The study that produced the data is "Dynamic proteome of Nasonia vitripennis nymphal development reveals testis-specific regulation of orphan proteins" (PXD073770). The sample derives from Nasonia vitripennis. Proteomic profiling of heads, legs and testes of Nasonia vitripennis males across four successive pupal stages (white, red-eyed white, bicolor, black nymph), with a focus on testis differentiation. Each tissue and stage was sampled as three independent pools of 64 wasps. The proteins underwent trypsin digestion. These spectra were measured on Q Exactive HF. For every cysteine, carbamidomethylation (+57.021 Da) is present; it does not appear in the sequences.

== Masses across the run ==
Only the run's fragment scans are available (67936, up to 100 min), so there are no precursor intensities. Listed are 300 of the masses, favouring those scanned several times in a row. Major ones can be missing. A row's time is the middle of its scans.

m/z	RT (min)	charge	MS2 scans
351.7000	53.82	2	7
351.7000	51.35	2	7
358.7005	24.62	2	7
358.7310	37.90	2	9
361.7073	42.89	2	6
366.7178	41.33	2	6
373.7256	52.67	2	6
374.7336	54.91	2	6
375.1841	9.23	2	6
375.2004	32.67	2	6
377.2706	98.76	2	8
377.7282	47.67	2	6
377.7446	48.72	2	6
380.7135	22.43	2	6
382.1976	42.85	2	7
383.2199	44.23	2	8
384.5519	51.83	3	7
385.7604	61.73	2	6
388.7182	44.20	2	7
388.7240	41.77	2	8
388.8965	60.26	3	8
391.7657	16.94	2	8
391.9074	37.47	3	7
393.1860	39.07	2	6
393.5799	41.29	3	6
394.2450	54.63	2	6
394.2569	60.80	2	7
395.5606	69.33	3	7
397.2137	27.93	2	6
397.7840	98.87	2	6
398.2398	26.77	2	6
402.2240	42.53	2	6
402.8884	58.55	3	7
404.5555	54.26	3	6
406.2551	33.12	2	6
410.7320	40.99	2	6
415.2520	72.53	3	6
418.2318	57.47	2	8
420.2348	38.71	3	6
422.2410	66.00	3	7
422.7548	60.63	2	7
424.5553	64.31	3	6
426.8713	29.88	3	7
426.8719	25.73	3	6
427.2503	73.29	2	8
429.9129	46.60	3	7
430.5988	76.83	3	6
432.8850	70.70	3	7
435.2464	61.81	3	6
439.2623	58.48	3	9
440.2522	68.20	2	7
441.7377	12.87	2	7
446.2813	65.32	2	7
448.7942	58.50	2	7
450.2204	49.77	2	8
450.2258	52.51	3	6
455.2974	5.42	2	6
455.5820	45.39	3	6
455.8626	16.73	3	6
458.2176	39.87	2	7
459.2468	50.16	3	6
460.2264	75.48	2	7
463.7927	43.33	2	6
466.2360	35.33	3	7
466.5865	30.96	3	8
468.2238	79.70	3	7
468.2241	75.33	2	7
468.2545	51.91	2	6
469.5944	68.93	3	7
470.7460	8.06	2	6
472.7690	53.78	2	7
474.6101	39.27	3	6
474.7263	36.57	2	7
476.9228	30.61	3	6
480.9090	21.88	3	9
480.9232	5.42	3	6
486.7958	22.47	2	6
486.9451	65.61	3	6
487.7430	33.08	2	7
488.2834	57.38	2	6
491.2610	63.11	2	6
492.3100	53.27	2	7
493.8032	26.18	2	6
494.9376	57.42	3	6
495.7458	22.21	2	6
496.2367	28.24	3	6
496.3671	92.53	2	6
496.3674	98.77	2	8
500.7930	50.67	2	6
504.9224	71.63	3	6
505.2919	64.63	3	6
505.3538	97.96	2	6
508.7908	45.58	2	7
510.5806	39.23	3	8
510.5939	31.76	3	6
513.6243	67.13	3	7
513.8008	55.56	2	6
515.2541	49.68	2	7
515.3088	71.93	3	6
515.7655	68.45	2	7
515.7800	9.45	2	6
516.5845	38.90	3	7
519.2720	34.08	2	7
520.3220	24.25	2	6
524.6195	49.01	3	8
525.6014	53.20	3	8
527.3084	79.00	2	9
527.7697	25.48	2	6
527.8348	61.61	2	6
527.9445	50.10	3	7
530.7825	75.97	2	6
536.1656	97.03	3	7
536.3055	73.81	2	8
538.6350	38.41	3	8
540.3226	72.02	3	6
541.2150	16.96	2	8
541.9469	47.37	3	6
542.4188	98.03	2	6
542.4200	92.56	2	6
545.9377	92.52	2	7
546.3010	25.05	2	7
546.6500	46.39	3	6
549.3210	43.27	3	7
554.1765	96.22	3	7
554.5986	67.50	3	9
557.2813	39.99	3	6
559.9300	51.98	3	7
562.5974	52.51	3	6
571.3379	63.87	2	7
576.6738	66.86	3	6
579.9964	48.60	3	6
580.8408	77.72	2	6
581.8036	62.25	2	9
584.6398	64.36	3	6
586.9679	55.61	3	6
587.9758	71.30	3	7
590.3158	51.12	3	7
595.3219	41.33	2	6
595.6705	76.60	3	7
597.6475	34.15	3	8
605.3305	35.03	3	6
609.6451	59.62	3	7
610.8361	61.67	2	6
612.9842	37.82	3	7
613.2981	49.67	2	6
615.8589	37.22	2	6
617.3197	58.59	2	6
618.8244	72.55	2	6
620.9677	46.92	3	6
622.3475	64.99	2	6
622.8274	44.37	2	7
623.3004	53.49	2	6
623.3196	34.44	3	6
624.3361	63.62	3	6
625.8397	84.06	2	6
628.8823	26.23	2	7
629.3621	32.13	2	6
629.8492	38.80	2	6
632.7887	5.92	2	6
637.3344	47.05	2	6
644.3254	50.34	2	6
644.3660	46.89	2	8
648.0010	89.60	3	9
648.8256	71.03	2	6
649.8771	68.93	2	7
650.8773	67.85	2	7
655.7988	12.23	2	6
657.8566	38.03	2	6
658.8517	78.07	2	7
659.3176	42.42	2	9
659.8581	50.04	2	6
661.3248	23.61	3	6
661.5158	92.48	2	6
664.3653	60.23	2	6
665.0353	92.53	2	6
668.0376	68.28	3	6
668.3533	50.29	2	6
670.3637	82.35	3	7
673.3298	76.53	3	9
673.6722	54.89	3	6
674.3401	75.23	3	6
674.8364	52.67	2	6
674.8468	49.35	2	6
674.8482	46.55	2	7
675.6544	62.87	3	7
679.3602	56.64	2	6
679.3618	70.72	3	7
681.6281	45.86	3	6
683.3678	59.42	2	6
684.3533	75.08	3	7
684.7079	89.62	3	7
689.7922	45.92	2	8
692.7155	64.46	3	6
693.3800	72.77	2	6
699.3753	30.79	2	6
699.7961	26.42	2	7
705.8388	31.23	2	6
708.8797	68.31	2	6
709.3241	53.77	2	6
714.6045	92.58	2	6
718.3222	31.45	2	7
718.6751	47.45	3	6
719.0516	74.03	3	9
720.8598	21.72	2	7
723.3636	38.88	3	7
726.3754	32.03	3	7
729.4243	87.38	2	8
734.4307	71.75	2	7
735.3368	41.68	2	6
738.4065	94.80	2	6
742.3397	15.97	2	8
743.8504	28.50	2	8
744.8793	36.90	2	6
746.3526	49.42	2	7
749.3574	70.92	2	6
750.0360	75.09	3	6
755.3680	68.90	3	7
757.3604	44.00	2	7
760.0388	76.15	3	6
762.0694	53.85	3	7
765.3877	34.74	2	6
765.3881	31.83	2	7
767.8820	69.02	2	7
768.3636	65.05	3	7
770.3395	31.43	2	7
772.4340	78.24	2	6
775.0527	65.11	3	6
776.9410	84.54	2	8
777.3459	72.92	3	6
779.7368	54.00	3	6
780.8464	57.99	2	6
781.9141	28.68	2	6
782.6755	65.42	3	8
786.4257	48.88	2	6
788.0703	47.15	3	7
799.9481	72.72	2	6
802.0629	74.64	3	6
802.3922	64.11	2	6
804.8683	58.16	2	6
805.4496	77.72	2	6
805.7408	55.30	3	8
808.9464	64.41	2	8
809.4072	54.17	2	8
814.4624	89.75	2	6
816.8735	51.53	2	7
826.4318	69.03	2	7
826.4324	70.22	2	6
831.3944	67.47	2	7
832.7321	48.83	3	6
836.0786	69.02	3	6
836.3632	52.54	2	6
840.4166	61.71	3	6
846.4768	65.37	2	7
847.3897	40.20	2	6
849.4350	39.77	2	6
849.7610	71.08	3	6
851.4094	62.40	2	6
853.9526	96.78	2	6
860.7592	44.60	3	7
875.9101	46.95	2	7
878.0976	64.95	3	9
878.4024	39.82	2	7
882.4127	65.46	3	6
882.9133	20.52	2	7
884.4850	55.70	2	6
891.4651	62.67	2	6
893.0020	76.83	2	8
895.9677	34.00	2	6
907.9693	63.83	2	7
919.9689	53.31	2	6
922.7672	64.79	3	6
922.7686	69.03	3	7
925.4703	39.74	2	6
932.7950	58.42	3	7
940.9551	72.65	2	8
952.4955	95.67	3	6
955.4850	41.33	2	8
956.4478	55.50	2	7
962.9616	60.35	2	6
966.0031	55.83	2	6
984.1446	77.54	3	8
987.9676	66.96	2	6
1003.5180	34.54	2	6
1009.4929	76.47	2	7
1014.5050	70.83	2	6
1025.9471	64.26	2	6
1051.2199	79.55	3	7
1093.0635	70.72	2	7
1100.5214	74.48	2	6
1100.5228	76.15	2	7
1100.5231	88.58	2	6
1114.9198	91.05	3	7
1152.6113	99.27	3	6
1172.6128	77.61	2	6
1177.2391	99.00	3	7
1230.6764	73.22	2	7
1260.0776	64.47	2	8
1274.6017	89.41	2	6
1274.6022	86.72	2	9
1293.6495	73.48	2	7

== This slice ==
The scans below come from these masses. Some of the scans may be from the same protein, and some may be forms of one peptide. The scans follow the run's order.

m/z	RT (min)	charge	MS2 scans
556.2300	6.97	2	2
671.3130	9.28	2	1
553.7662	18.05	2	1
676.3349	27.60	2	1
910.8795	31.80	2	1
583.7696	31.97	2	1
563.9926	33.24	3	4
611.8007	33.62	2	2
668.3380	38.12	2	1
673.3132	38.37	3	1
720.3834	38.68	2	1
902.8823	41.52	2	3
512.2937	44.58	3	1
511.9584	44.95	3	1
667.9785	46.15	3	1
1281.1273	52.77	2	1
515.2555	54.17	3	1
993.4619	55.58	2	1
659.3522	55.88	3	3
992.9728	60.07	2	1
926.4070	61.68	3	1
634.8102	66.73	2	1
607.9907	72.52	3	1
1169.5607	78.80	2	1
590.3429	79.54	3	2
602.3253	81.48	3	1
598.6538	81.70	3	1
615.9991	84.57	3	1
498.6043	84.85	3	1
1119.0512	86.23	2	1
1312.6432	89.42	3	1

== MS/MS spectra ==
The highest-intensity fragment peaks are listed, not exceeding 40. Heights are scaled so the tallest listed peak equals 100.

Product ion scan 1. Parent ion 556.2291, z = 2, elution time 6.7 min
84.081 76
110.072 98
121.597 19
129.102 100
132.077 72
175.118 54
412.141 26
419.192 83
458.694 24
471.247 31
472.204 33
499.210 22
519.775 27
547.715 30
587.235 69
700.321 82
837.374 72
Proposed peptide: NCHLDCHR (very strong, 99%)
Protein: furin (A0A7M7Q0U1)
Fragment matches: 175.118 -> y1 +R | 472.204 -> y3 +CH | 587.235 -> y4 +D | 700.321 -> y5 +L | 837.374 -> y6 +H | 419.192 -> y6^2+ | 499.210 -> y7^2+ +C | 412.141 -> b3 +NCH | 547.715 -> parent-NH3^2+ | 110.072 -> Imm-H

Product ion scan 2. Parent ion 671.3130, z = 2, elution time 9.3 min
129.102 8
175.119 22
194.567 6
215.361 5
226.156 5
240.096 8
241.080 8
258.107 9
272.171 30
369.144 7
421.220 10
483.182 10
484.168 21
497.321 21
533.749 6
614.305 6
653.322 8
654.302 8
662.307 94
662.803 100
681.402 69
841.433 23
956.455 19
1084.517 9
Proposed peptide: QEQDCPSPKPR (very strong, 99%)
Protein: Protein madd-4 (A0A7M7IRP3)
Fragment matches: 175.119 -> y1 +R | 272.171 -> y2 +P | 497.321 -> y4 +PK | 681.402 -> y6 +PS | 841.433 -> y7 +C | 421.220 -> y7^2+ | 956.455 -> y8 +D | 1084.517 -> y9 +Q | 258.107 -> b2 +QE | 240.096 -> b2-H2O | 241.080 -> b2-NH3 | 369.144 -> b3-NH3 | 483.182 -> b4-H2O | 484.168 -> b4-NH3 | 662.307 -> parent-H2O^2+ | 662.803 -> parent-NH3^2+ | 226.156 -> internal-PK

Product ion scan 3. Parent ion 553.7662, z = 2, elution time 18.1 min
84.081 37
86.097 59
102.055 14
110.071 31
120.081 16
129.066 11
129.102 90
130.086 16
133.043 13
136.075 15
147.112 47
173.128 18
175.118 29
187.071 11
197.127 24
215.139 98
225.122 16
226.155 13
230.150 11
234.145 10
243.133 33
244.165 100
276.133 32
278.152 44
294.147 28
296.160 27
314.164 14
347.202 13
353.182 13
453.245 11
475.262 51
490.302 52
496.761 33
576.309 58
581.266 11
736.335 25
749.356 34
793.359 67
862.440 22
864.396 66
Proposed peptide: ELAGCTGATAR (very strong, 99%)
Protein: PX domain-containing protein (A0A7M7T7P7)
Fragment matches: 175.118 -> y1 +R | 347.202 -> y3 +TA | 475.262 -> y5 +GA | 576.309 -> y6 +T | 736.335 -> y7 +C | 793.359 -> y8 +G | 864.396 -> y9 +A | 243.133 -> b2 +EL | 225.122 -> b2-H2O | 296.160 -> b3-H2O | 353.182 -> b4-H2O | 102.055 -> a1 | 215.139 -> a2 | 129.066 -> internal-AG | 86.097 -> Imm-L/I | 133.043 -> Imm-C(cam)

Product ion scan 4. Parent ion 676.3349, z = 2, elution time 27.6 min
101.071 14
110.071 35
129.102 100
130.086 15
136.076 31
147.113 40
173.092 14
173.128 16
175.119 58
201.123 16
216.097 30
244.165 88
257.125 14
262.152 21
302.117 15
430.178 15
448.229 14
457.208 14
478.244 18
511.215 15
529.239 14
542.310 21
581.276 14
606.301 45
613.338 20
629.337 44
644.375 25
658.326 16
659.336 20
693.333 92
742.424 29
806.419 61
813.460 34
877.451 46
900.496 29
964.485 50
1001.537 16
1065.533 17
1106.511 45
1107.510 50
Proposed peptide: ATNTSALSGAGVM(ox)R (very strong, 99%)
Protein: PX domain-containing protein (A0A7M7T7P7)
Fragment matches: 175.119 -> y1 +R | 478.244 -> y4 +GVM(ox) | 606.301 -> y6 +GA | 693.333 -> y7 +S | 806.419 -> y8 +L | 877.451 -> y9 +A | 964.485 -> y10 +S | 1065.533 -> y11 +T | 173.092 -> b2 +AT | 659.336 -> b7 | 629.337 -> y7-CH4SO | 742.424 -> y8-CH4SO | 813.460 -> y9-CH4SO | 1001.537 -> y11-CH4SO | 457.208 -> b5-H2O | 216.097 -> internal-SGA

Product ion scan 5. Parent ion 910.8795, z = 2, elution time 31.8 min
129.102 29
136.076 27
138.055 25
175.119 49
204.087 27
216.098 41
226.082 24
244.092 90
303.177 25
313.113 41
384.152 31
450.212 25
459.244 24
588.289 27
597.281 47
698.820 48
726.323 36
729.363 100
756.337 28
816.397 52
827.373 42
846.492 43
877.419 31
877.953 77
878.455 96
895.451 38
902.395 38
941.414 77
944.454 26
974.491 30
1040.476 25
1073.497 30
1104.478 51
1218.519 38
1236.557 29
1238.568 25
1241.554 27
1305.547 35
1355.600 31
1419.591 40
Proposed peptide: NESANSNYNTEFM(ox)QR (very strong, 98%)
Protein: ATP-dependent 6-phosphofructokinase (100115310, A0A7M7HAR5)
Fragment matches: 175.119 -> y1 +R | 303.177 -> y2 +Q | 450.212 -> y3 +M(ox) | 597.281 -> y4 +F | 726.323 -> y5 +E | 827.373 -> y6 +T | 941.414 -> y7 +N | 1104.478 -> y8 +Y | 1218.519 -> y9 +N | 1305.547 -> y10 +S | 1419.591 -> y11 +N | 244.092 -> b2 +NE | 877.419 -> y7-CH4SO | 1040.476 -> y8-CH4SO | 1241.554 -> y10-CH4SO | 1355.600 -> y11-CH4SO | 226.082 -> b2-H2O | 313.113 -> b3-H2O | 384.152 -> b4-H2O | 216.098 -> a2 | 136.076 -> Imm-Y

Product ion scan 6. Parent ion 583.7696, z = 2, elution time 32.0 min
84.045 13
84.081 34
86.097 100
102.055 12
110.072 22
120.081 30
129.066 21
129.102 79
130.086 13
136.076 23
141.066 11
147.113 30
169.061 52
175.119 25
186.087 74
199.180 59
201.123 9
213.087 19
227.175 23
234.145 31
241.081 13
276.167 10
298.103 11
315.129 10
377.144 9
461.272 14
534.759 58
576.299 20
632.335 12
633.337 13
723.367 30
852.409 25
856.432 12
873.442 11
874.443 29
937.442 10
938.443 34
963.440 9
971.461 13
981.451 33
Proposed peptide: GQEEFDNISK (very strong, 99%)
Protein: PX domain-containing protein (A0A7M7T7P7)
Fragment matches: 147.113 -> y1 +K | 234.145 -> y2 +S | 461.272 -> y4 +NI | 576.299 -> y5 +D | 723.367 -> y6 +F | 852.409 -> y7 +E | 981.451 -> y8 +E | 186.087 -> b2 +GQ | 315.129 -> b3 +E | 129.102 -> y1-H2O | 130.086 -> y1-NH3 | 963.440 -> y8-H2O | 169.061 -> b2-NH3 | 298.103 -> b3-NH3 | 201.123 -> internal-IS | 377.144 -> internal-FDN | 84.045 -> Imm-E-H2O | 84.081 -> Imm-K-NH3 | 86.097 -> Imm-L/I | 102.055 -> Imm-E | 120.081 -> Imm-F

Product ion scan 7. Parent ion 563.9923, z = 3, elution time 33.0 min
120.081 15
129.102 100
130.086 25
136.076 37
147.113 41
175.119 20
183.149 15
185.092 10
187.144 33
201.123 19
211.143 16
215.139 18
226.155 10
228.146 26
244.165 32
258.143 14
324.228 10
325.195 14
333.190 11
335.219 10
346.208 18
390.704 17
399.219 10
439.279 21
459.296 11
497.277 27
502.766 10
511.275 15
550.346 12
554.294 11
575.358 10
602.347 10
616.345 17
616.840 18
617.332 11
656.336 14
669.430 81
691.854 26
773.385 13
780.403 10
Proposed peptide: RAPPKDDQLPLIAQK (very strong, 99%)
Protein: ATP-dependent 6-phosphofructokinase (100115310, A0A7M7HAR5)
Fragment matches: 147.113 -> y1 +K | 346.208 -> y3 +AQ | 459.296 -> y4 +I | 669.430 -> y6 +PL | 335.219 -> y6^2+ | 228.146 -> b2 +RA | 325.195 -> b3 +P | 550.346 -> b5 +PK | 333.190 -> b6^2+ +D | 780.403 -> b7 +D | 390.704 -> b7^2+ | 511.275 -> b9^2+ +QL | 616.345 -> b11^2+ +PL | 129.102 -> y1-H2O | 130.086 -> y1-NH3 | 258.143 -> y2-NH3 | 502.766 -> b9-NH3^2+ | 324.228 -> internal-LPL | 616.840 -> b11^2+ isotope

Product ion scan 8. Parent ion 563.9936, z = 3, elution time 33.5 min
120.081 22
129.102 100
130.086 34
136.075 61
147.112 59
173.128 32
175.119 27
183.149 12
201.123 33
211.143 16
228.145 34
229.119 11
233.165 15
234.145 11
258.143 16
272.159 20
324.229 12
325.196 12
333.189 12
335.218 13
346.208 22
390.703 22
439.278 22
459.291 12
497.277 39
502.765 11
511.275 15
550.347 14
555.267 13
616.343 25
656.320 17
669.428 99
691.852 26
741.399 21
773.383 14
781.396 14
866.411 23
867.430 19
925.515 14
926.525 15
Same precursor as scan 7. Shared peaks include that scan's b7^2+, b9^2+, b11^2+, y1, y3, y4, y6 and y6^2+.
Proposed peptide: RAPPKDDQLPLIAQK (very strong, 99%)
Protein: ATP-dependent 6-phosphofructokinase (100115310, A0A7M7HAR5)
Fragment matches: 147.112 -> y1 +K | 346.208 -> y3 +AQ | 459.291 -> y4 +I | 669.428 -> y6 +PL | 335.218 -> y6^2+ | 228.145 -> b2 +RA | 325.196 -> b3 +P | 550.347 -> b5 +PK | 333.189 -> b6^2+ +D | 390.703 -> b7^2+ +D | 511.275 -> b9^2+ +QL | 616.343 -> b11^2+ +PL | 129.102 -> y1-H2O | 130.086 -> y1-NH3 | 258.143 -> y2-NH3 | 502.765 -> b9-NH3^2+ | 324.229 -> internal-LPL

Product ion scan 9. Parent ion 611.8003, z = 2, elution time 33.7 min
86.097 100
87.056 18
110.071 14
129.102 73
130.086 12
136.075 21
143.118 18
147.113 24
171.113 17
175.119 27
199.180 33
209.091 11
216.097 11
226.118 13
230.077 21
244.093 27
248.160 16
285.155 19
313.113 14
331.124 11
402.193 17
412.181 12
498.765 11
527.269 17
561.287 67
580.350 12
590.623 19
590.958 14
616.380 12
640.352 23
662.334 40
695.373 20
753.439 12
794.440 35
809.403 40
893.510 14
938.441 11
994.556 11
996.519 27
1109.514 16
Proposed peptide: LGNEFTPSETK (very strong, 99%)
Protein: Uncharacterized protein (100117546, A0A7M7G2U8)
Fragment matches: 147.113 -> y1 +K | 248.160 -> y2 +T | 561.287 -> y5 +PSE | 662.334 -> y6 +T | 809.403 -> y7 +F | 938.441 -> y8 +E | 1109.514 -> y10 +GN | 171.113 -> b2 +LG | 285.155 -> b3 +N | 129.102 -> y1-H2O | 130.086 -> y1-NH3 | 143.118 -> a2 | 216.097 -> internal-NE-CO | 244.093 -> internal-NE | 86.097 -> Imm-L/I | 87.056 -> Imm-N

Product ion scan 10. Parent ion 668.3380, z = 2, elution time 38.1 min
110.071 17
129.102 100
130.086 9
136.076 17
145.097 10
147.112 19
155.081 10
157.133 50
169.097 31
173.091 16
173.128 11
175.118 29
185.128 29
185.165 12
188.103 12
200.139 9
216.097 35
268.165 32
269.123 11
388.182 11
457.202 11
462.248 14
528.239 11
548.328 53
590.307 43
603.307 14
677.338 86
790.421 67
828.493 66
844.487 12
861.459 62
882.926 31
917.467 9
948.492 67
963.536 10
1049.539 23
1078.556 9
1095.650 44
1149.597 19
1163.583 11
Against scan 4, the neutral mass is about 15.99 Da lighter. Shared peaks include that scan's b2 and y1. Shifted by that mass: scan 4's y4 to 462.248, y6 to 590.307, y7 to 677.338, y8 to 790.421, y9 to 861.459.
Proposed peptide: ATNTSALSGAGVMR (very strong, 99%)
Protein: PX domain-containing protein (A0A7M7T7P7)
Fragment matches: 175.118 -> y1 +R | 462.248 -> y4 +GVM | 590.307 -> y6 +GA | 677.338 -> y7 +S | 790.421 -> y8 +L | 861.459 -> y9 +A | 948.492 -> y10 +S | 1049.539 -> y11 +T | 1163.583 -> y12 +N | 173.091 -> b2 +AT | 388.182 -> b4 +NT | 155.081 -> b2-H2O | 269.123 -> b3-H2O | 457.202 -> b5-H2O | 528.239 -> b6-H2O | 145.097 -> a2 | 157.133 -> internal-AL-CO | 185.128 -> internal-AL | 188.103 -> internal-TN-CO | 216.097 -> internal-TN

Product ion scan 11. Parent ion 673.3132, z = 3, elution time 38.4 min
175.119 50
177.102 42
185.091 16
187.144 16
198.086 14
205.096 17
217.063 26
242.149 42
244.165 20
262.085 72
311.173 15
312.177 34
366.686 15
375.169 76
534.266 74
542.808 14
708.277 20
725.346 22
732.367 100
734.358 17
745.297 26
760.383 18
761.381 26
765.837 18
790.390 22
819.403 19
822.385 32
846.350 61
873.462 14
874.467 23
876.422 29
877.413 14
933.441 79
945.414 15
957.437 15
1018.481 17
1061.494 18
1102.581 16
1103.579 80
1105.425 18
Proposed peptide: M(ox)NIIGHM(ox)QQGGSPTPFDR (very strong, 99%)
Protein: ATP-dependent 6-phosphofructokinase (100115310, A0A7M7HAR5)
Fragment matches: 175.119 -> y1 +R | 534.266 -> y4 +PFD | 732.367 -> y6 +PT | 366.686 -> y6^2+ | 819.403 -> y7 +S | 876.422 -> y8 +G | 933.441 -> y9 +G | 1061.494 -> y10 +Q | 765.837 -> y14^2+ | 822.385 -> y15^2+ +I | 262.085 -> b2 +M(ox)N | 375.169 -> b3 +I | 957.437 -> b8 | 198.086 -> b2-CH4SO | 311.173 -> b3-CH4SO | 185.091 -> internal-SP

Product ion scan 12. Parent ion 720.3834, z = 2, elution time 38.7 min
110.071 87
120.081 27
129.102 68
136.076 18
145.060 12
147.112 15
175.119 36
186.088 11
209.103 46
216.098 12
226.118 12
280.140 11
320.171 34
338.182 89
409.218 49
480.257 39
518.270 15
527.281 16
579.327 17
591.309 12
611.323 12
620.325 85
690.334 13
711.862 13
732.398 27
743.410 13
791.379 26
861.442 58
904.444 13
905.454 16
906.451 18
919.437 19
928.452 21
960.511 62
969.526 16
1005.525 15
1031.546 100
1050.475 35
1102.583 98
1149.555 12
Proposed peptide: SLHAAVETLTNQR (very strong, 99%)
Protein: PX domain-containing protein (A0A7M7T7P7)
Fragment matches: 175.119 -> y1 +R | 518.270 -> y4 +TNQ | 732.398 -> y6 +TL | 861.442 -> y7 +E | 960.511 -> y8 +V | 1031.546 -> y9 +A | 1102.583 -> y10 +A | 620.325 -> y11^2+ +H | 338.182 -> b3 +SLH | 409.218 -> b4 +A | 480.257 -> b5 +A | 579.327 -> b6 +V | 611.323 -> y11-H2O^2+ | 320.171 -> b3-H2O | 711.862 -> parent-NH3^2+ | 209.103 -> internal-HA | 216.098 -> internal-TN | 280.140 -> internal-HAA | 110.071 -> Imm-H
Likely interfering peptide: SGNSSSSQEFVMQTNYTHR (3+), giving 145.060 -> b2 | 690.334 -> y5 | 791.379 -> y6 | 919.437 -> y7 | 1050.475 -> y8

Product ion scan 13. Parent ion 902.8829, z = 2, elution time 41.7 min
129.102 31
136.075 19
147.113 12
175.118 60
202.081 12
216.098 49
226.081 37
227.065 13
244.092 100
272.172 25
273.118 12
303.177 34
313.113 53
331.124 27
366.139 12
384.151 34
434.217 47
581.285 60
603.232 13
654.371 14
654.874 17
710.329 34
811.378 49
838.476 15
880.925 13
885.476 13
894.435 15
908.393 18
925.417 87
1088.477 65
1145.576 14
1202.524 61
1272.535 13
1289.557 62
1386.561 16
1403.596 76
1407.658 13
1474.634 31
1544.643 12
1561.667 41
Relative to scan 5, the neutral mass is about 15.99 Da lighter. Shared peaks include scan 5's b2, y1 and y2. Moved by the same mass: that scan's y3 to 434.217, y4 to 581.285, y5 to 710.329, y6 to 811.378, y7 to 925.417.
Proposed peptide: NESANSNYNTEFMQR (very strong, 99%)
Protein: ATP-dependent 6-phosphofructokinase (100115310, A0A7M7HAR5)
Fragment matches: 175.118 -> y1 +R | 303.177 -> y2 +Q | 434.217 -> y3 +M | 581.285 -> y4 +F | 710.329 -> y5 +E | 811.378 -> y6 +T | 925.417 -> y7 +N | 1088.477 -> y8 +Y | 1202.524 -> y9 +N | 1289.557 -> y10 +S | 1403.596 -> y11 +N | 1474.634 -> y12 +A | 1561.667 -> y13 +S | 244.092 -> b2 +NE | 331.124 -> b3 +S | 603.232 -> b6 +ANS | 908.393 -> y7-NH3 | 1272.535 -> y10-NH3 | 1386.561 -> y11-NH3 | 1544.643 -> y13-NH3 | 226.081 -> b2-H2O | 227.065 -> b2-NH3 | 313.113 -> b3-H2O | 384.151 -> b4-H2O | 216.098 -> a2 | 202.081 -> internal-NS | 273.118 -> internal-SAN | 136.075 -> Imm-Y

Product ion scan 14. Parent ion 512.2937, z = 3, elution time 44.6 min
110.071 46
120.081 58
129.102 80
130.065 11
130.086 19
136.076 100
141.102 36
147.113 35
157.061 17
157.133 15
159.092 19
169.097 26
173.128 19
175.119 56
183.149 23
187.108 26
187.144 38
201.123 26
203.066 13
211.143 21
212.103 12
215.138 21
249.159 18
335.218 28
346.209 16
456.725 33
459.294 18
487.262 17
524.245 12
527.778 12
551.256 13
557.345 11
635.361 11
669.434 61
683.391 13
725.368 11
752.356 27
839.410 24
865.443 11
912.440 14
Proposed peptide: APPKDDQLPLIAQK selected as M+1 (strong, 90%)
Protein: ATP-dependent 6-phosphofructokinase (100115310, A0A7M7HAR5)
Fragment matches: 147.113 -> y1 +K | 346.209 -> y3 +AQ | 459.294 -> y4 +I | 669.434 -> y6 +PL | 335.218 -> y6^2+ | 683.391 -> y12^2+ | 169.097 -> b2 +AP | 752.356 -> b7 | 865.443 -> b8 +L | 129.102 -> y1-H2O | 130.086 -> y1-NH3 | 141.102 -> a2

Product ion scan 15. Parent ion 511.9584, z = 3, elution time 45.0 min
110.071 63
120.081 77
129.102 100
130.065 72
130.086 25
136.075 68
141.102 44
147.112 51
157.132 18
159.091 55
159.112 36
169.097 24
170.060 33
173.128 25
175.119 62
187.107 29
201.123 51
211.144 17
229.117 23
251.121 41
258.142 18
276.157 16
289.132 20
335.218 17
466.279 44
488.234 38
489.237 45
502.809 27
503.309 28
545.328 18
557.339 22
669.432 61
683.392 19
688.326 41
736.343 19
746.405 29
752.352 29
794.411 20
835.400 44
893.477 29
Relative to scan 7, this peptide measures about 156.10 Da lighter. Shared peaks include that scan's y1, y6 and y6^2+. Shifted by that mass: scan 7's b3 to 169.097 (b2 here).
Proposed peptide: APPKDDQLPLIAQK (strong, 90%)
Protein: ATP-dependent 6-phosphofructokinase (100115310, A0A7M7HAR5)
Fragment matches: 147.112 -> y1 +K | 669.432 -> y6 | 335.218 -> y6^2+ | 683.392 -> y12^2+ | 169.097 -> b2 +AP | 752.352 -> b7 | 129.102 -> y1-H2O | 130.086 -> y1-NH3 | 258.142 -> y2-NH3 | 141.102 -> a2

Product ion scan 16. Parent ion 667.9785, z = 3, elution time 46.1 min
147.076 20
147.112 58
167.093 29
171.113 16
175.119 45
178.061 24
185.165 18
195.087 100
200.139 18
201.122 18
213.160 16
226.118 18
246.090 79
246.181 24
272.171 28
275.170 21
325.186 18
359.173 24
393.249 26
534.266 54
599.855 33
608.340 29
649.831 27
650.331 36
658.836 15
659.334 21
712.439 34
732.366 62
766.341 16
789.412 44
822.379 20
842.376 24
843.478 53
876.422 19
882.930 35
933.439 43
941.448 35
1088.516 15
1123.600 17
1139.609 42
Relative to scan 11, the neutral mass is about 16.00 Da lighter. Shared peaks include that scan's y1, y4, y6, y8, y9 and y15^2+. Shifted by that mass: that scan's b3 to 359.173.
Proposed peptide: MNIIGHM(ox)QQGGSPTPFDR (strong, 90%)
Protein: ATP-dependent 6-phosphofructokinase (100115310, A0A7M7HAR5)
Fragment matches: 175.119 -> y1 +R | 534.266 -> y4 +PFD | 732.366 -> y6 +PT | 876.422 -> y8 +GS | 933.439 -> y9 +G | 822.379 -> y15^2+ | 246.090 -> b2 +MN | 359.173 -> b3 +I

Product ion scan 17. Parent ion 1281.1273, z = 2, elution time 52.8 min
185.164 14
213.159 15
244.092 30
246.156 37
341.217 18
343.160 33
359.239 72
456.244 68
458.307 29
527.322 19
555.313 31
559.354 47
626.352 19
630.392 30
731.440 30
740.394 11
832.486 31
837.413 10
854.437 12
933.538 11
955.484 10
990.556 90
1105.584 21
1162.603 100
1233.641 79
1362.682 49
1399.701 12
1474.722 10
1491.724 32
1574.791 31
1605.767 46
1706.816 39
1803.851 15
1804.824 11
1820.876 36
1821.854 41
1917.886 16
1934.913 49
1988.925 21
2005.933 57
Proposed peptide: none found

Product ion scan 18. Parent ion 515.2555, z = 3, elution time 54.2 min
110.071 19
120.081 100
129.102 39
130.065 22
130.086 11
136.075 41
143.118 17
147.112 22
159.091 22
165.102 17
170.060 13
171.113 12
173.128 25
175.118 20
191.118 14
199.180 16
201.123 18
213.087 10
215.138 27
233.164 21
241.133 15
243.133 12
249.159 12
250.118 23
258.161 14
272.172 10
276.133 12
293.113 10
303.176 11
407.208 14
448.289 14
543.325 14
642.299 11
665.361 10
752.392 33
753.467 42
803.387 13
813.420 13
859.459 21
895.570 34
Proposed peptide: LFTEEGKGLFSCR (weak, 60%)
Protein: ATP-dependent 6-phosphofructokinase (100115310, A0A7M7HAR5), if the peptide is right
Fragment matches: 175.118 -> y1 +R | 642.299 -> y11^2+ | 233.164 -> a2 | 120.081 -> Imm-F

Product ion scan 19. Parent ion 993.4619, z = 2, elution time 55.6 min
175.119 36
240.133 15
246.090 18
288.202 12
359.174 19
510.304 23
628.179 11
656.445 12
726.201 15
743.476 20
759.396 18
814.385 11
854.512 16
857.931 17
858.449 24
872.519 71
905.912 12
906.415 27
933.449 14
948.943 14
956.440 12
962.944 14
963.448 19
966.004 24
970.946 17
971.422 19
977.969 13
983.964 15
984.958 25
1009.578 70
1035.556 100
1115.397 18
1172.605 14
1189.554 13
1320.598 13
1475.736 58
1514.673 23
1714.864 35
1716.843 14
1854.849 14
Against scan 16, this peptide measures about 16.00 Da lighter. Shared peaks include scan 16's b2, b3, y1 and y9. Shifted by that mass, divided by the ion's charge: that scan's y15^2+ to 814.385.
Proposed peptide: MNIIGHMQQGGSPTPFDR (strong, 90%)
Protein: ATP-dependent 6-phosphofructokinase (100115310, A0A7M7HAR5)
Fragment matches: 175.119 -> y1 +R | 933.449 -> y9 | 1189.554 -> y11 +QQ | 1320.598 -> y12 +M | 1514.673 -> y14 +GH | 814.385 -> y15^2+ +I | 246.090 -> b2 +MN | 359.174 -> b3 +I | 906.415 -> b17^2+ | 984.958 -> parent-NH3^2+

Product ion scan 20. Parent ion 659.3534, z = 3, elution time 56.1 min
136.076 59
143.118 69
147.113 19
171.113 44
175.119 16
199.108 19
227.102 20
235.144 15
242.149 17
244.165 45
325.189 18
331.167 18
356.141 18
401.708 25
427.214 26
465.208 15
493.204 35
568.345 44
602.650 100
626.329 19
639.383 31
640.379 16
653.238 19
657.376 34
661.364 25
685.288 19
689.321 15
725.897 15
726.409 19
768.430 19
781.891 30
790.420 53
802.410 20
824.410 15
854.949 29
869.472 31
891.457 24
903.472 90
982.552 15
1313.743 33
Proposed peptide: unassigned

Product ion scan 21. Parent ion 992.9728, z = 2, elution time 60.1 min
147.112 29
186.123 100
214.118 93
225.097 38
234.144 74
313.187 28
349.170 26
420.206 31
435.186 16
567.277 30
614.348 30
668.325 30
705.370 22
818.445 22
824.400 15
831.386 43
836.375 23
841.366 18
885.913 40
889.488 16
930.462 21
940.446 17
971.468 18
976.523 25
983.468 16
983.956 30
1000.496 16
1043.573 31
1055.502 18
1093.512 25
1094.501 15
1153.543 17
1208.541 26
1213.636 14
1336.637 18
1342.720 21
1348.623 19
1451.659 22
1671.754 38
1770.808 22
Proposed peptide: no reliable match
Several fragments fit a peptide of similar m/z: NVVGYDKDYVYTFADSK (2+), giving 147.112 -> y1 | 214.118 -> b2 | 234.144 -> y2 | 313.187 -> b3 | 349.170 -> y3 | 420.206 -> y4 | 567.277 -> y5 | 668.325 -> y6 | 831.386 -> y7 | 930.462 -> y8 | 1208.541 -> y10 | 1336.637 -> y11 | 1671.754 -> y14

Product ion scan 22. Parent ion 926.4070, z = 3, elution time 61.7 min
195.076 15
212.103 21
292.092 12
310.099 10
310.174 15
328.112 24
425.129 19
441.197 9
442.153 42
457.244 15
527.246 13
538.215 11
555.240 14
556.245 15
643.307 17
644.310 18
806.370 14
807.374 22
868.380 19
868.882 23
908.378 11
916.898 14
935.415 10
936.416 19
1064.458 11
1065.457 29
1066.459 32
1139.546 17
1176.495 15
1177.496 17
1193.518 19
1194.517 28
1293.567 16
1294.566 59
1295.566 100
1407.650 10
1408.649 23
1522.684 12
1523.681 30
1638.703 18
Proposed peptide: not identified

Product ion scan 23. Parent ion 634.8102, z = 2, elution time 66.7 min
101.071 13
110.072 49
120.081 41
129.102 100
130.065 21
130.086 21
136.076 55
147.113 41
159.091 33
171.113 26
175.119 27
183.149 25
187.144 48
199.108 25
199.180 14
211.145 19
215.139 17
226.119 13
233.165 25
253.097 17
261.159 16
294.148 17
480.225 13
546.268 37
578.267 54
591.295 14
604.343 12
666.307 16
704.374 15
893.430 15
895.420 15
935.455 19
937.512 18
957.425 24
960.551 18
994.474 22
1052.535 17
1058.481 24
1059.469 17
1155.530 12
Proposed peptide: IPTYQWWM(ox)K (very strong, 99%)
Protein: ATP-dependent 6-phosphofructokinase (100115310, A0A7M7HAR5)
Fragment matches: 147.113 -> y1 +K | 294.148 -> y2 +M(ox) | 480.225 -> y3 +W | 666.307 -> y4 +W | 957.425 -> y6 +YQ | 1058.481 -> y7 +T | 1155.530 -> y8 +P | 578.267 -> y8^2+ | 211.145 -> b2 +IP | 129.102 -> y1-H2O | 130.086 -> y1-NH3 | 893.430 -> y6-CH4SO | 994.474 -> y7-CH4SO | 546.268 -> y8-CH4SO^2+ | 183.149 -> a2 | 101.071 -> Imm-Q | 136.076 -> Imm-Y | 159.091 -> Imm-W

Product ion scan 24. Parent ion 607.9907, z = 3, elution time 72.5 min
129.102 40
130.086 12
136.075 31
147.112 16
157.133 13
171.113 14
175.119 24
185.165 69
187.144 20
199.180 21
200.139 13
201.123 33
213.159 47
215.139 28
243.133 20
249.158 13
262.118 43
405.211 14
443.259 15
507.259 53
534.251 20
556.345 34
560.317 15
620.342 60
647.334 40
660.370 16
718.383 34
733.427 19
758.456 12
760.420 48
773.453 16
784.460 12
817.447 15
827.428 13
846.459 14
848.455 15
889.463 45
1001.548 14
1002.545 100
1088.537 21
Proposed peptide: FNIKDLNQDIIAM(ox)AAK selected as M+1 (strong, 90%)
Protein: ATP-dependent 6-phosphofructokinase (100115310, A0A7M7HAR5)
Fragment matches: 147.112 -> y1 +K | 507.259 -> y5 | 620.342 -> y6 +I | 733.427 -> y7 +I | 848.455 -> y8 +D | 262.118 -> b2 +FN | 1088.537 -> b9 | 129.102 -> y1-H2O | 130.086 -> y1-NH3 | 200.139 -> y2-H2O | 201.123 -> y2-NH3 | 443.259 -> y5-CH4SO | 556.345 -> y6-CH4SO | 784.460 -> y8-CH4SO

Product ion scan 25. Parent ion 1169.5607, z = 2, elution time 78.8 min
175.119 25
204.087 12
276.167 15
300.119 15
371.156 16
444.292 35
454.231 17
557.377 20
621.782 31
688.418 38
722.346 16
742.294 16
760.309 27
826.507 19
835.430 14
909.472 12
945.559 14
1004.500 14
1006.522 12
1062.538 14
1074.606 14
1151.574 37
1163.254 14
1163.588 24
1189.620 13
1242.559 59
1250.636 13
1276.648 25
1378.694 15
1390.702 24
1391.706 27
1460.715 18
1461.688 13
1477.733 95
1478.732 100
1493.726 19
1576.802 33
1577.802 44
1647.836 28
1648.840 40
Proposed peptide: DTTADGQAVSNSDESAVMLGIVR selected as M+2 (very strong, 99%)
Protein: ATP-dependent 6-phosphofructokinase (100115310, A0A7M7HAR5)
Fragment matches: 175.119 -> y1 +R | 444.292 -> y4 +GIV | 557.377 -> y5 +L | 688.418 -> y6 +M | 945.559 -> y9 +SAV | 1074.606 -> y10 +E | 1189.620 -> y11 +D | 1276.648 -> y12 +S | 1390.702 -> y13 +N | 1477.733 -> y14 +S | 1576.802 -> y15 +V | 1647.836 -> y16 +A | 760.309 -> b8 | 1460.715 -> y14-NH3 | 300.119 -> b3-H2O | 371.156 -> b4-H2O | 742.294 -> b8-H2O | 1391.706 -> y13 isotope | 1478.732 -> y14 isotope | 1577.802 -> y15 isotope | 1648.840 -> y16 isotope

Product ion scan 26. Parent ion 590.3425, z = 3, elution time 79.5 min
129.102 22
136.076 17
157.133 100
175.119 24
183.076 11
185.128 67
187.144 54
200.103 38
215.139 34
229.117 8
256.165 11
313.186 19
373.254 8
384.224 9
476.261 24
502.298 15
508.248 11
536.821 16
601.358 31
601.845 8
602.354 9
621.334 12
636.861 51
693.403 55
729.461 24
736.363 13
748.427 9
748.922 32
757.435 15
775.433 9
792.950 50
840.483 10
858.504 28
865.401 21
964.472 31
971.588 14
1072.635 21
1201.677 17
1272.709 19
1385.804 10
Proposed peptide: ALAQLAETLEKVEVVR (very strong, 99%)
Protein: PX domain-containing protein (A0A7M7T7P7)
Fragment matches: 175.119 -> y1 +R | 373.254 -> y3 +VV | 502.298 -> y4 +E | 729.461 -> y6 +KV | 858.504 -> y7 +E | 971.588 -> y8 +L | 1072.635 -> y9 +T | 536.821 -> y9^2+ | 1201.677 -> y10 +E | 1272.709 -> y11 +A | 636.861 -> y11^2+ | 1385.804 -> y12 +L | 693.403 -> y12^2+ | 757.435 -> y13^2+ +Q | 792.950 -> y14^2+ +A | 185.128 -> b2 +AL | 256.165 -> b3 +A | 384.224 -> b4 +Q | 748.427 -> b14^2+ | 748.922 -> y13-NH3^2+ | 157.133 -> a2 | 187.144 -> internal-TL-CO | 200.103 -> internal-AQ | 215.139 -> internal-TL | 229.117 -> internal-VE | 313.186 -> internal-LAQ

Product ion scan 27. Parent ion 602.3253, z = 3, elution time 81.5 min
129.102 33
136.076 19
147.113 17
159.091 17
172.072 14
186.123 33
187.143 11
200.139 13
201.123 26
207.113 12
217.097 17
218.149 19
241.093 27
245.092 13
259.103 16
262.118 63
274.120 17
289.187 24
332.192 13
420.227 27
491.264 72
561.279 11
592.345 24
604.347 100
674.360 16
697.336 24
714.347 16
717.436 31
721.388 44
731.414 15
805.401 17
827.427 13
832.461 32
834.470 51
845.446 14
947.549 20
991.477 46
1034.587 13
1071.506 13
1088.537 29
Proposed peptide: FNIKDLNQDIIAMAAK (very strong, 99%)
Protein: ATP-dependent 6-phosphofructokinase (100115310, A0A7M7HAR5)
Fragment matches: 147.113 -> y1 +K | 218.149 -> y2 +A | 289.187 -> y3 +A | 420.227 -> y4 +M | 491.264 -> y5 +A | 604.347 -> y6 +I | 717.436 -> y7 +I | 832.461 -> y8 +D | 262.118 -> b2 +FN | 731.414 -> b6 | 845.446 -> b7 +N | 1088.537 -> b9 +QD | 129.102 -> y1-H2O | 200.139 -> y2-H2O | 201.123 -> y2-NH3 | 245.092 -> b2-NH3 | 1071.506 -> b9-NH3 | 274.120 -> internal-AMA

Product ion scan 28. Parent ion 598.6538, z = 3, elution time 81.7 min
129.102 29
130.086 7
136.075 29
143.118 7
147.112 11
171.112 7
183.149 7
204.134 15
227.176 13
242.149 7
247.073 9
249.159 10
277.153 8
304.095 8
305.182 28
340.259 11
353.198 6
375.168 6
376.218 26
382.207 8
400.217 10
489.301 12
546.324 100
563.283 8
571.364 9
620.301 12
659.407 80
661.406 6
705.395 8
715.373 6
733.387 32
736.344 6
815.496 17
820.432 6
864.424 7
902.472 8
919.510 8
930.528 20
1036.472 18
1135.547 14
Proposed peptide: GDKVYGIMDGVLGLATGK (very strong, 99%)
Protein: ATP-dependent 6-phosphofructokinase (100115310, A0A7M7HAR5)
Fragment matches: 147.112 -> y1 +K | 204.134 -> y2 +G | 305.182 -> y3 +T | 376.218 -> y4 +A | 489.301 -> y5 +L | 546.324 -> y6 +G | 659.407 -> y7 +L | 815.496 -> y9 +GV | 930.528 -> y10 +D | 400.217 -> b4 | 563.283 -> b5 +Y | 620.301 -> b6 +G | 733.387 -> b7 +I | 864.424 -> b8 +M | 1036.472 -> b10 +DG | 1135.547 -> b11 +V | 129.102 -> y1-H2O | 130.086 -> y1-NH3 | 382.207 -> b4-H2O | 715.373 -> b7-H2O | 705.395 -> a7 | 143.118 -> internal-GI-CO | 171.112 -> internal-GI | 242.149 -> internal-GLA | 247.073 -> internal-MD | 304.095 -> internal-MDG | 136.075 -> Imm-Y

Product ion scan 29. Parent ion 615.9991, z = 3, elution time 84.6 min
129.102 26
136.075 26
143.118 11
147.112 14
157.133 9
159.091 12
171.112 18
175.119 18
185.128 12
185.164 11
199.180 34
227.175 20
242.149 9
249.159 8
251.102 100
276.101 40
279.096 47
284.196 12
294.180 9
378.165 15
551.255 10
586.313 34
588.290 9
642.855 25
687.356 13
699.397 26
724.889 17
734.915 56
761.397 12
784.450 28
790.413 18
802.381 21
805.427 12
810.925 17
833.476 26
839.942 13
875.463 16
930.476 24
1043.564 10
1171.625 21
Proposed peptide: DYVALIGAIKDVFHER (very strong, 99%)
Protein: PX domain-containing protein (A0A7M7T7P7)
Fragment matches: 175.119 -> y1 +R | 588.290 -> y4 +FHE | 687.356 -> y5 +V | 802.381 -> y6 +D | 930.476 -> y7 +K | 1043.564 -> y8 +I | 1171.625 -> y10 +GA | 586.313 -> y10^2+ | 642.855 -> y11^2+ +I | 699.397 -> y12^2+ +L | 734.915 -> y13^2+ +A | 784.450 -> y14^2+ +V | 279.096 -> b2 +DY | 378.165 -> b3 +V | 251.102 -> a2 | 143.118 -> internal-VA-CO | 157.133 -> internal-AL-CO | 171.112 -> internal-VA | 185.128 -> internal-AL | 199.180 -> internal-LI-CO | 227.175 -> internal-LI | 242.149 -> internal-IGA | 284.196 -> internal-VAL | 136.075 -> Imm-Y

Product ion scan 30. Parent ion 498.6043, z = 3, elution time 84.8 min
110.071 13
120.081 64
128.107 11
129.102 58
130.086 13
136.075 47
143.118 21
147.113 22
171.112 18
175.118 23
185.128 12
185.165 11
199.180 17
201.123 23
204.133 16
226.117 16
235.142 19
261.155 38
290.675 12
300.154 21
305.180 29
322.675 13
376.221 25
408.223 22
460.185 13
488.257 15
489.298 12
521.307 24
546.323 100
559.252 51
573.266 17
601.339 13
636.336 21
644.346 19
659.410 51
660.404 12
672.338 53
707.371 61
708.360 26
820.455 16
Against scan 28, this peptide measures about 300.15 Da lighter. Recurring here: scan 28's y1, y2, y3, y4, y5, y6 and y7.
Proposed peptide: VYGIMDGVLGLATGK (very strong, 99%)
Protein: ATP-dependent 6-phosphofructokinase (100115310, A0A7M7HAR5)
Fragment matches: 147.113 -> y1 +K | 204.133 -> y2 +G | 305.180 -> y3 +T | 376.221 -> y4 +A | 489.298 -> y5 +L | 546.323 -> y6 +G | 659.410 -> y7 +L | 129.102 -> y1-H2O | 130.086 -> y1-NH3 | 235.142 -> a2 | 136.075 -> Imm-Y

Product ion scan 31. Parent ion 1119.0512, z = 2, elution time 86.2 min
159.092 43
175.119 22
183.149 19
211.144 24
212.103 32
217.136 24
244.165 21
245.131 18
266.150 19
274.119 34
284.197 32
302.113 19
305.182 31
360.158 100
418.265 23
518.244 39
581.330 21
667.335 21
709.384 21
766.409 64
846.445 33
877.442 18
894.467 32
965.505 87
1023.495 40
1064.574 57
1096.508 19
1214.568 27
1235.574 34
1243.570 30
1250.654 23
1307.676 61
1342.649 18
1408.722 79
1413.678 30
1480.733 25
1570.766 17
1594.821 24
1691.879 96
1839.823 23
Proposed peptide: LMDWPSVTGWVAQGGAYLGTK (strong, 90%)
Protein: ATP-dependent 6-phosphofructokinase (100115310, A0A7M7HAR5)
Fragment matches: 305.182 -> y3 +GTK | 418.265 -> y4 +L | 581.330 -> y5 +Y | 709.384 -> y7 +GA | 766.409 -> y8 +G | 894.467 -> y9 +Q | 965.505 -> y10 +A | 1064.574 -> y11 +V | 1250.654 -> y12 +W | 1307.676 -> y13 +G | 1408.722 -> y14 +T | 1594.821 -> y16 +SV | 1691.879 -> y17 +P | 846.445 -> y17^2+ | 245.131 -> b2 +LM | 360.158 -> b3 +D | 877.442 -> y9-NH3 | 217.136 -> a2 | 274.119 -> internal-DW-CO | 302.113 -> internal-DW | 159.092 -> Imm-W

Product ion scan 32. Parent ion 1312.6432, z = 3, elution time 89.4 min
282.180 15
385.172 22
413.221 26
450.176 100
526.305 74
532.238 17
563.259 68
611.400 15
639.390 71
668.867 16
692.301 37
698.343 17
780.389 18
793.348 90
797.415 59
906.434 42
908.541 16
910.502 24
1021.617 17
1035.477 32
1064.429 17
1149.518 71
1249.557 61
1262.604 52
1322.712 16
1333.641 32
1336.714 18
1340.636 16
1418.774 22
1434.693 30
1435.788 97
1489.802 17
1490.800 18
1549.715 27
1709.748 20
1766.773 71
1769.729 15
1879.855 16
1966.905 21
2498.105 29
Proposed peptide: IPIAMIPATISNNVPGTEFSLGCDTALNEITEICDR selected as M+3 (very strong, 99%)
Protein: ATP-dependent 6-phosphofructokinase (100115310, A0A7M7HAR5)
Fragment matches: 450.176 -> y3 +CDR | 563.259 -> y4 +I | 692.301 -> y5 +E | 793.348 -> y6 +T | 906.434 -> y7 +I | 1035.477 -> y8 +E | 1149.518 -> y9 +N | 1262.604 -> y10 +L | 1333.641 -> y11 +A | 1434.693 -> y12 +T | 1549.715 -> y13 +D | 1709.748 -> y14 +C | 1766.773 -> y15 +G | 1879.855 -> y16 +L | 1966.905 -> y17 +S | 2498.105 -> y22 | 1249.557 -> y22^2+ | 526.305 -> b5 | 639.390 -> b6 +I | 1021.617 -> b10 | 1336.714 -> b13 +SNN | 1435.788 -> b14 +V | 1418.774 -> b14-NH3 | 282.180 -> internal-PIA | 385.172 -> internal-PGTE | 413.221 -> internal-PIAM | 532.238 -> internal-PGTEF

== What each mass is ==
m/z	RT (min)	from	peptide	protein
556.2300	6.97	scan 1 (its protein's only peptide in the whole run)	NCHLDCHR	furin (A0A7M7Q0U1) (rests on one peptide)
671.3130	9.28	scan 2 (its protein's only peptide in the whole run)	QEQDCPSPKPR	Protein madd-4 (A0A7M7IRP3) (rests on one peptide)
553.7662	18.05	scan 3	ELAGCTGATAR	PX domain-containing protein (A0A7M7T7P7)
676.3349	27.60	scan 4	ATNTSALSGAGVM(ox)R	PX domain-containing protein (A0A7M7T7P7)
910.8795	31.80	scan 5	NESANSNYNTEFM(ox)QR	ATP-dependent 6-phosphofructokinase (A0A7M7HAR5)
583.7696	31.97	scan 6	GQEEFDNISK	PX domain-containing protein (A0A7M7T7P7)
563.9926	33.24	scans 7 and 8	RAPPKDDQLPLIAQK	ATP-dependent 6-phosphofructokinase (A0A7M7HAR5)
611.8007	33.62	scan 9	LGNEFTPSETK	Uncharacterized protein (A0A7M7G2U8)
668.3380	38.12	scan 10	ATNTSALSGAGVMR	PX domain-containing protein (A0A7M7T7P7)
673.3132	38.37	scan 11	M(ox)NIIGHM(ox)QQGGSPTPFDR	ATP-dependent 6-phosphofructokinase (A0A7M7HAR5)
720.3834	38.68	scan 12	SLHAAVETLTNQR	PX domain-containing protein (A0A7M7T7P7)
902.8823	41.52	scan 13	NESANSNYNTEFMQR	ATP-dependent 6-phosphofructokinase (A0A7M7HAR5)
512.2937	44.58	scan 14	APPKDDQLPLIAQK selected as M+1	ATP-dependent 6-phosphofructokinase (A0A7M7HAR5)
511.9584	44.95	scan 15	APPKDDQLPLIAQK	ATP-dependent 6-phosphofructokinase (A0A7M7HAR5)
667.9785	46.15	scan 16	MNIIGHM(ox)QQGGSPTPFDR	ATP-dependent 6-phosphofructokinase (A0A7M7HAR5)
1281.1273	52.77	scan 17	unknown	-
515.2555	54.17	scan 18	LFTEEGKGLFSCR (uncertain)	ATP-dependent 6-phosphofructokinase (A0A7M7HAR5), if the peptide is right
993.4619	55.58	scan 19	MNIIGHMQQGGSPTPFDR	ATP-dependent 6-phosphofructokinase (A0A7M7HAR5)
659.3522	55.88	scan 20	unknown	-
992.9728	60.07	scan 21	unknown	-
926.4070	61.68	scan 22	unknown	-
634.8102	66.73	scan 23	IPTYQWWM(ox)K	ATP-dependent 6-phosphofructokinase (A0A7M7HAR5)
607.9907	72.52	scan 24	FNIKDLNQDIIAM(ox)AAK selected as M+1	ATP-dependent 6-phosphofructokinase (A0A7M7HAR5)
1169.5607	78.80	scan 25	DTTADGQAVSNSDESAVMLGIVR selected as M+2	ATP-dependent 6-phosphofructokinase (A0A7M7HAR5)
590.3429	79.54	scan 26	ALAQLAETLEKVEVVR	PX domain-containing protein (A0A7M7T7P7)
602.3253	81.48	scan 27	FNIKDLNQDIIAMAAK	ATP-dependent 6-phosphofructokinase (A0A7M7HAR5)
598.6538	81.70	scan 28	GDKVYGIMDGVLGLATGK	ATP-dependent 6-phosphofructokinase (A0A7M7HAR5)
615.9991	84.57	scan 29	DYVALIGAIKDVFHER	PX domain-containing protein (A0A7M7T7P7)
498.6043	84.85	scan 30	VYGIMDGVLGLATGK	ATP-dependent 6-phosphofructokinase (A0A7M7HAR5)
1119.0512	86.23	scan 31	LMDWPSVTGWVAQGGAYLGTK	ATP-dependent 6-phosphofructokinase (A0A7M7HAR5)
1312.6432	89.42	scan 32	IPIAMIPATISNNVPGTEFSLGCDTALNEITEICDR selected as M+3	ATP-dependent 6-phosphofructokinase (A0A7M7HAR5)

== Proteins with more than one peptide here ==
- Scans 3, 4, 6, 10, 12, 26 and 29: 6 peptides of PX domain-containing protein (A0A7M7T7P7). These scans cover residues 266-279, 318-330, 332-342, 359-374, 391-406 and 456-465 of its 515 residues.
- Scans 5, 7, 8, 11, 13, 14, 15, 16, 19, 23, 24, 25, 27, 28, 30, 31 and 32: 11 peptides of ATP-dependent 6-phosphofructokinase (100115310, A0A7M7HAR5). These scans cover residues 452-469, 472-507, 543-578, 623-638, 651-665, 679-696, 717-739 and 760-768 of its 804 residues. Scan 18 may belong here too.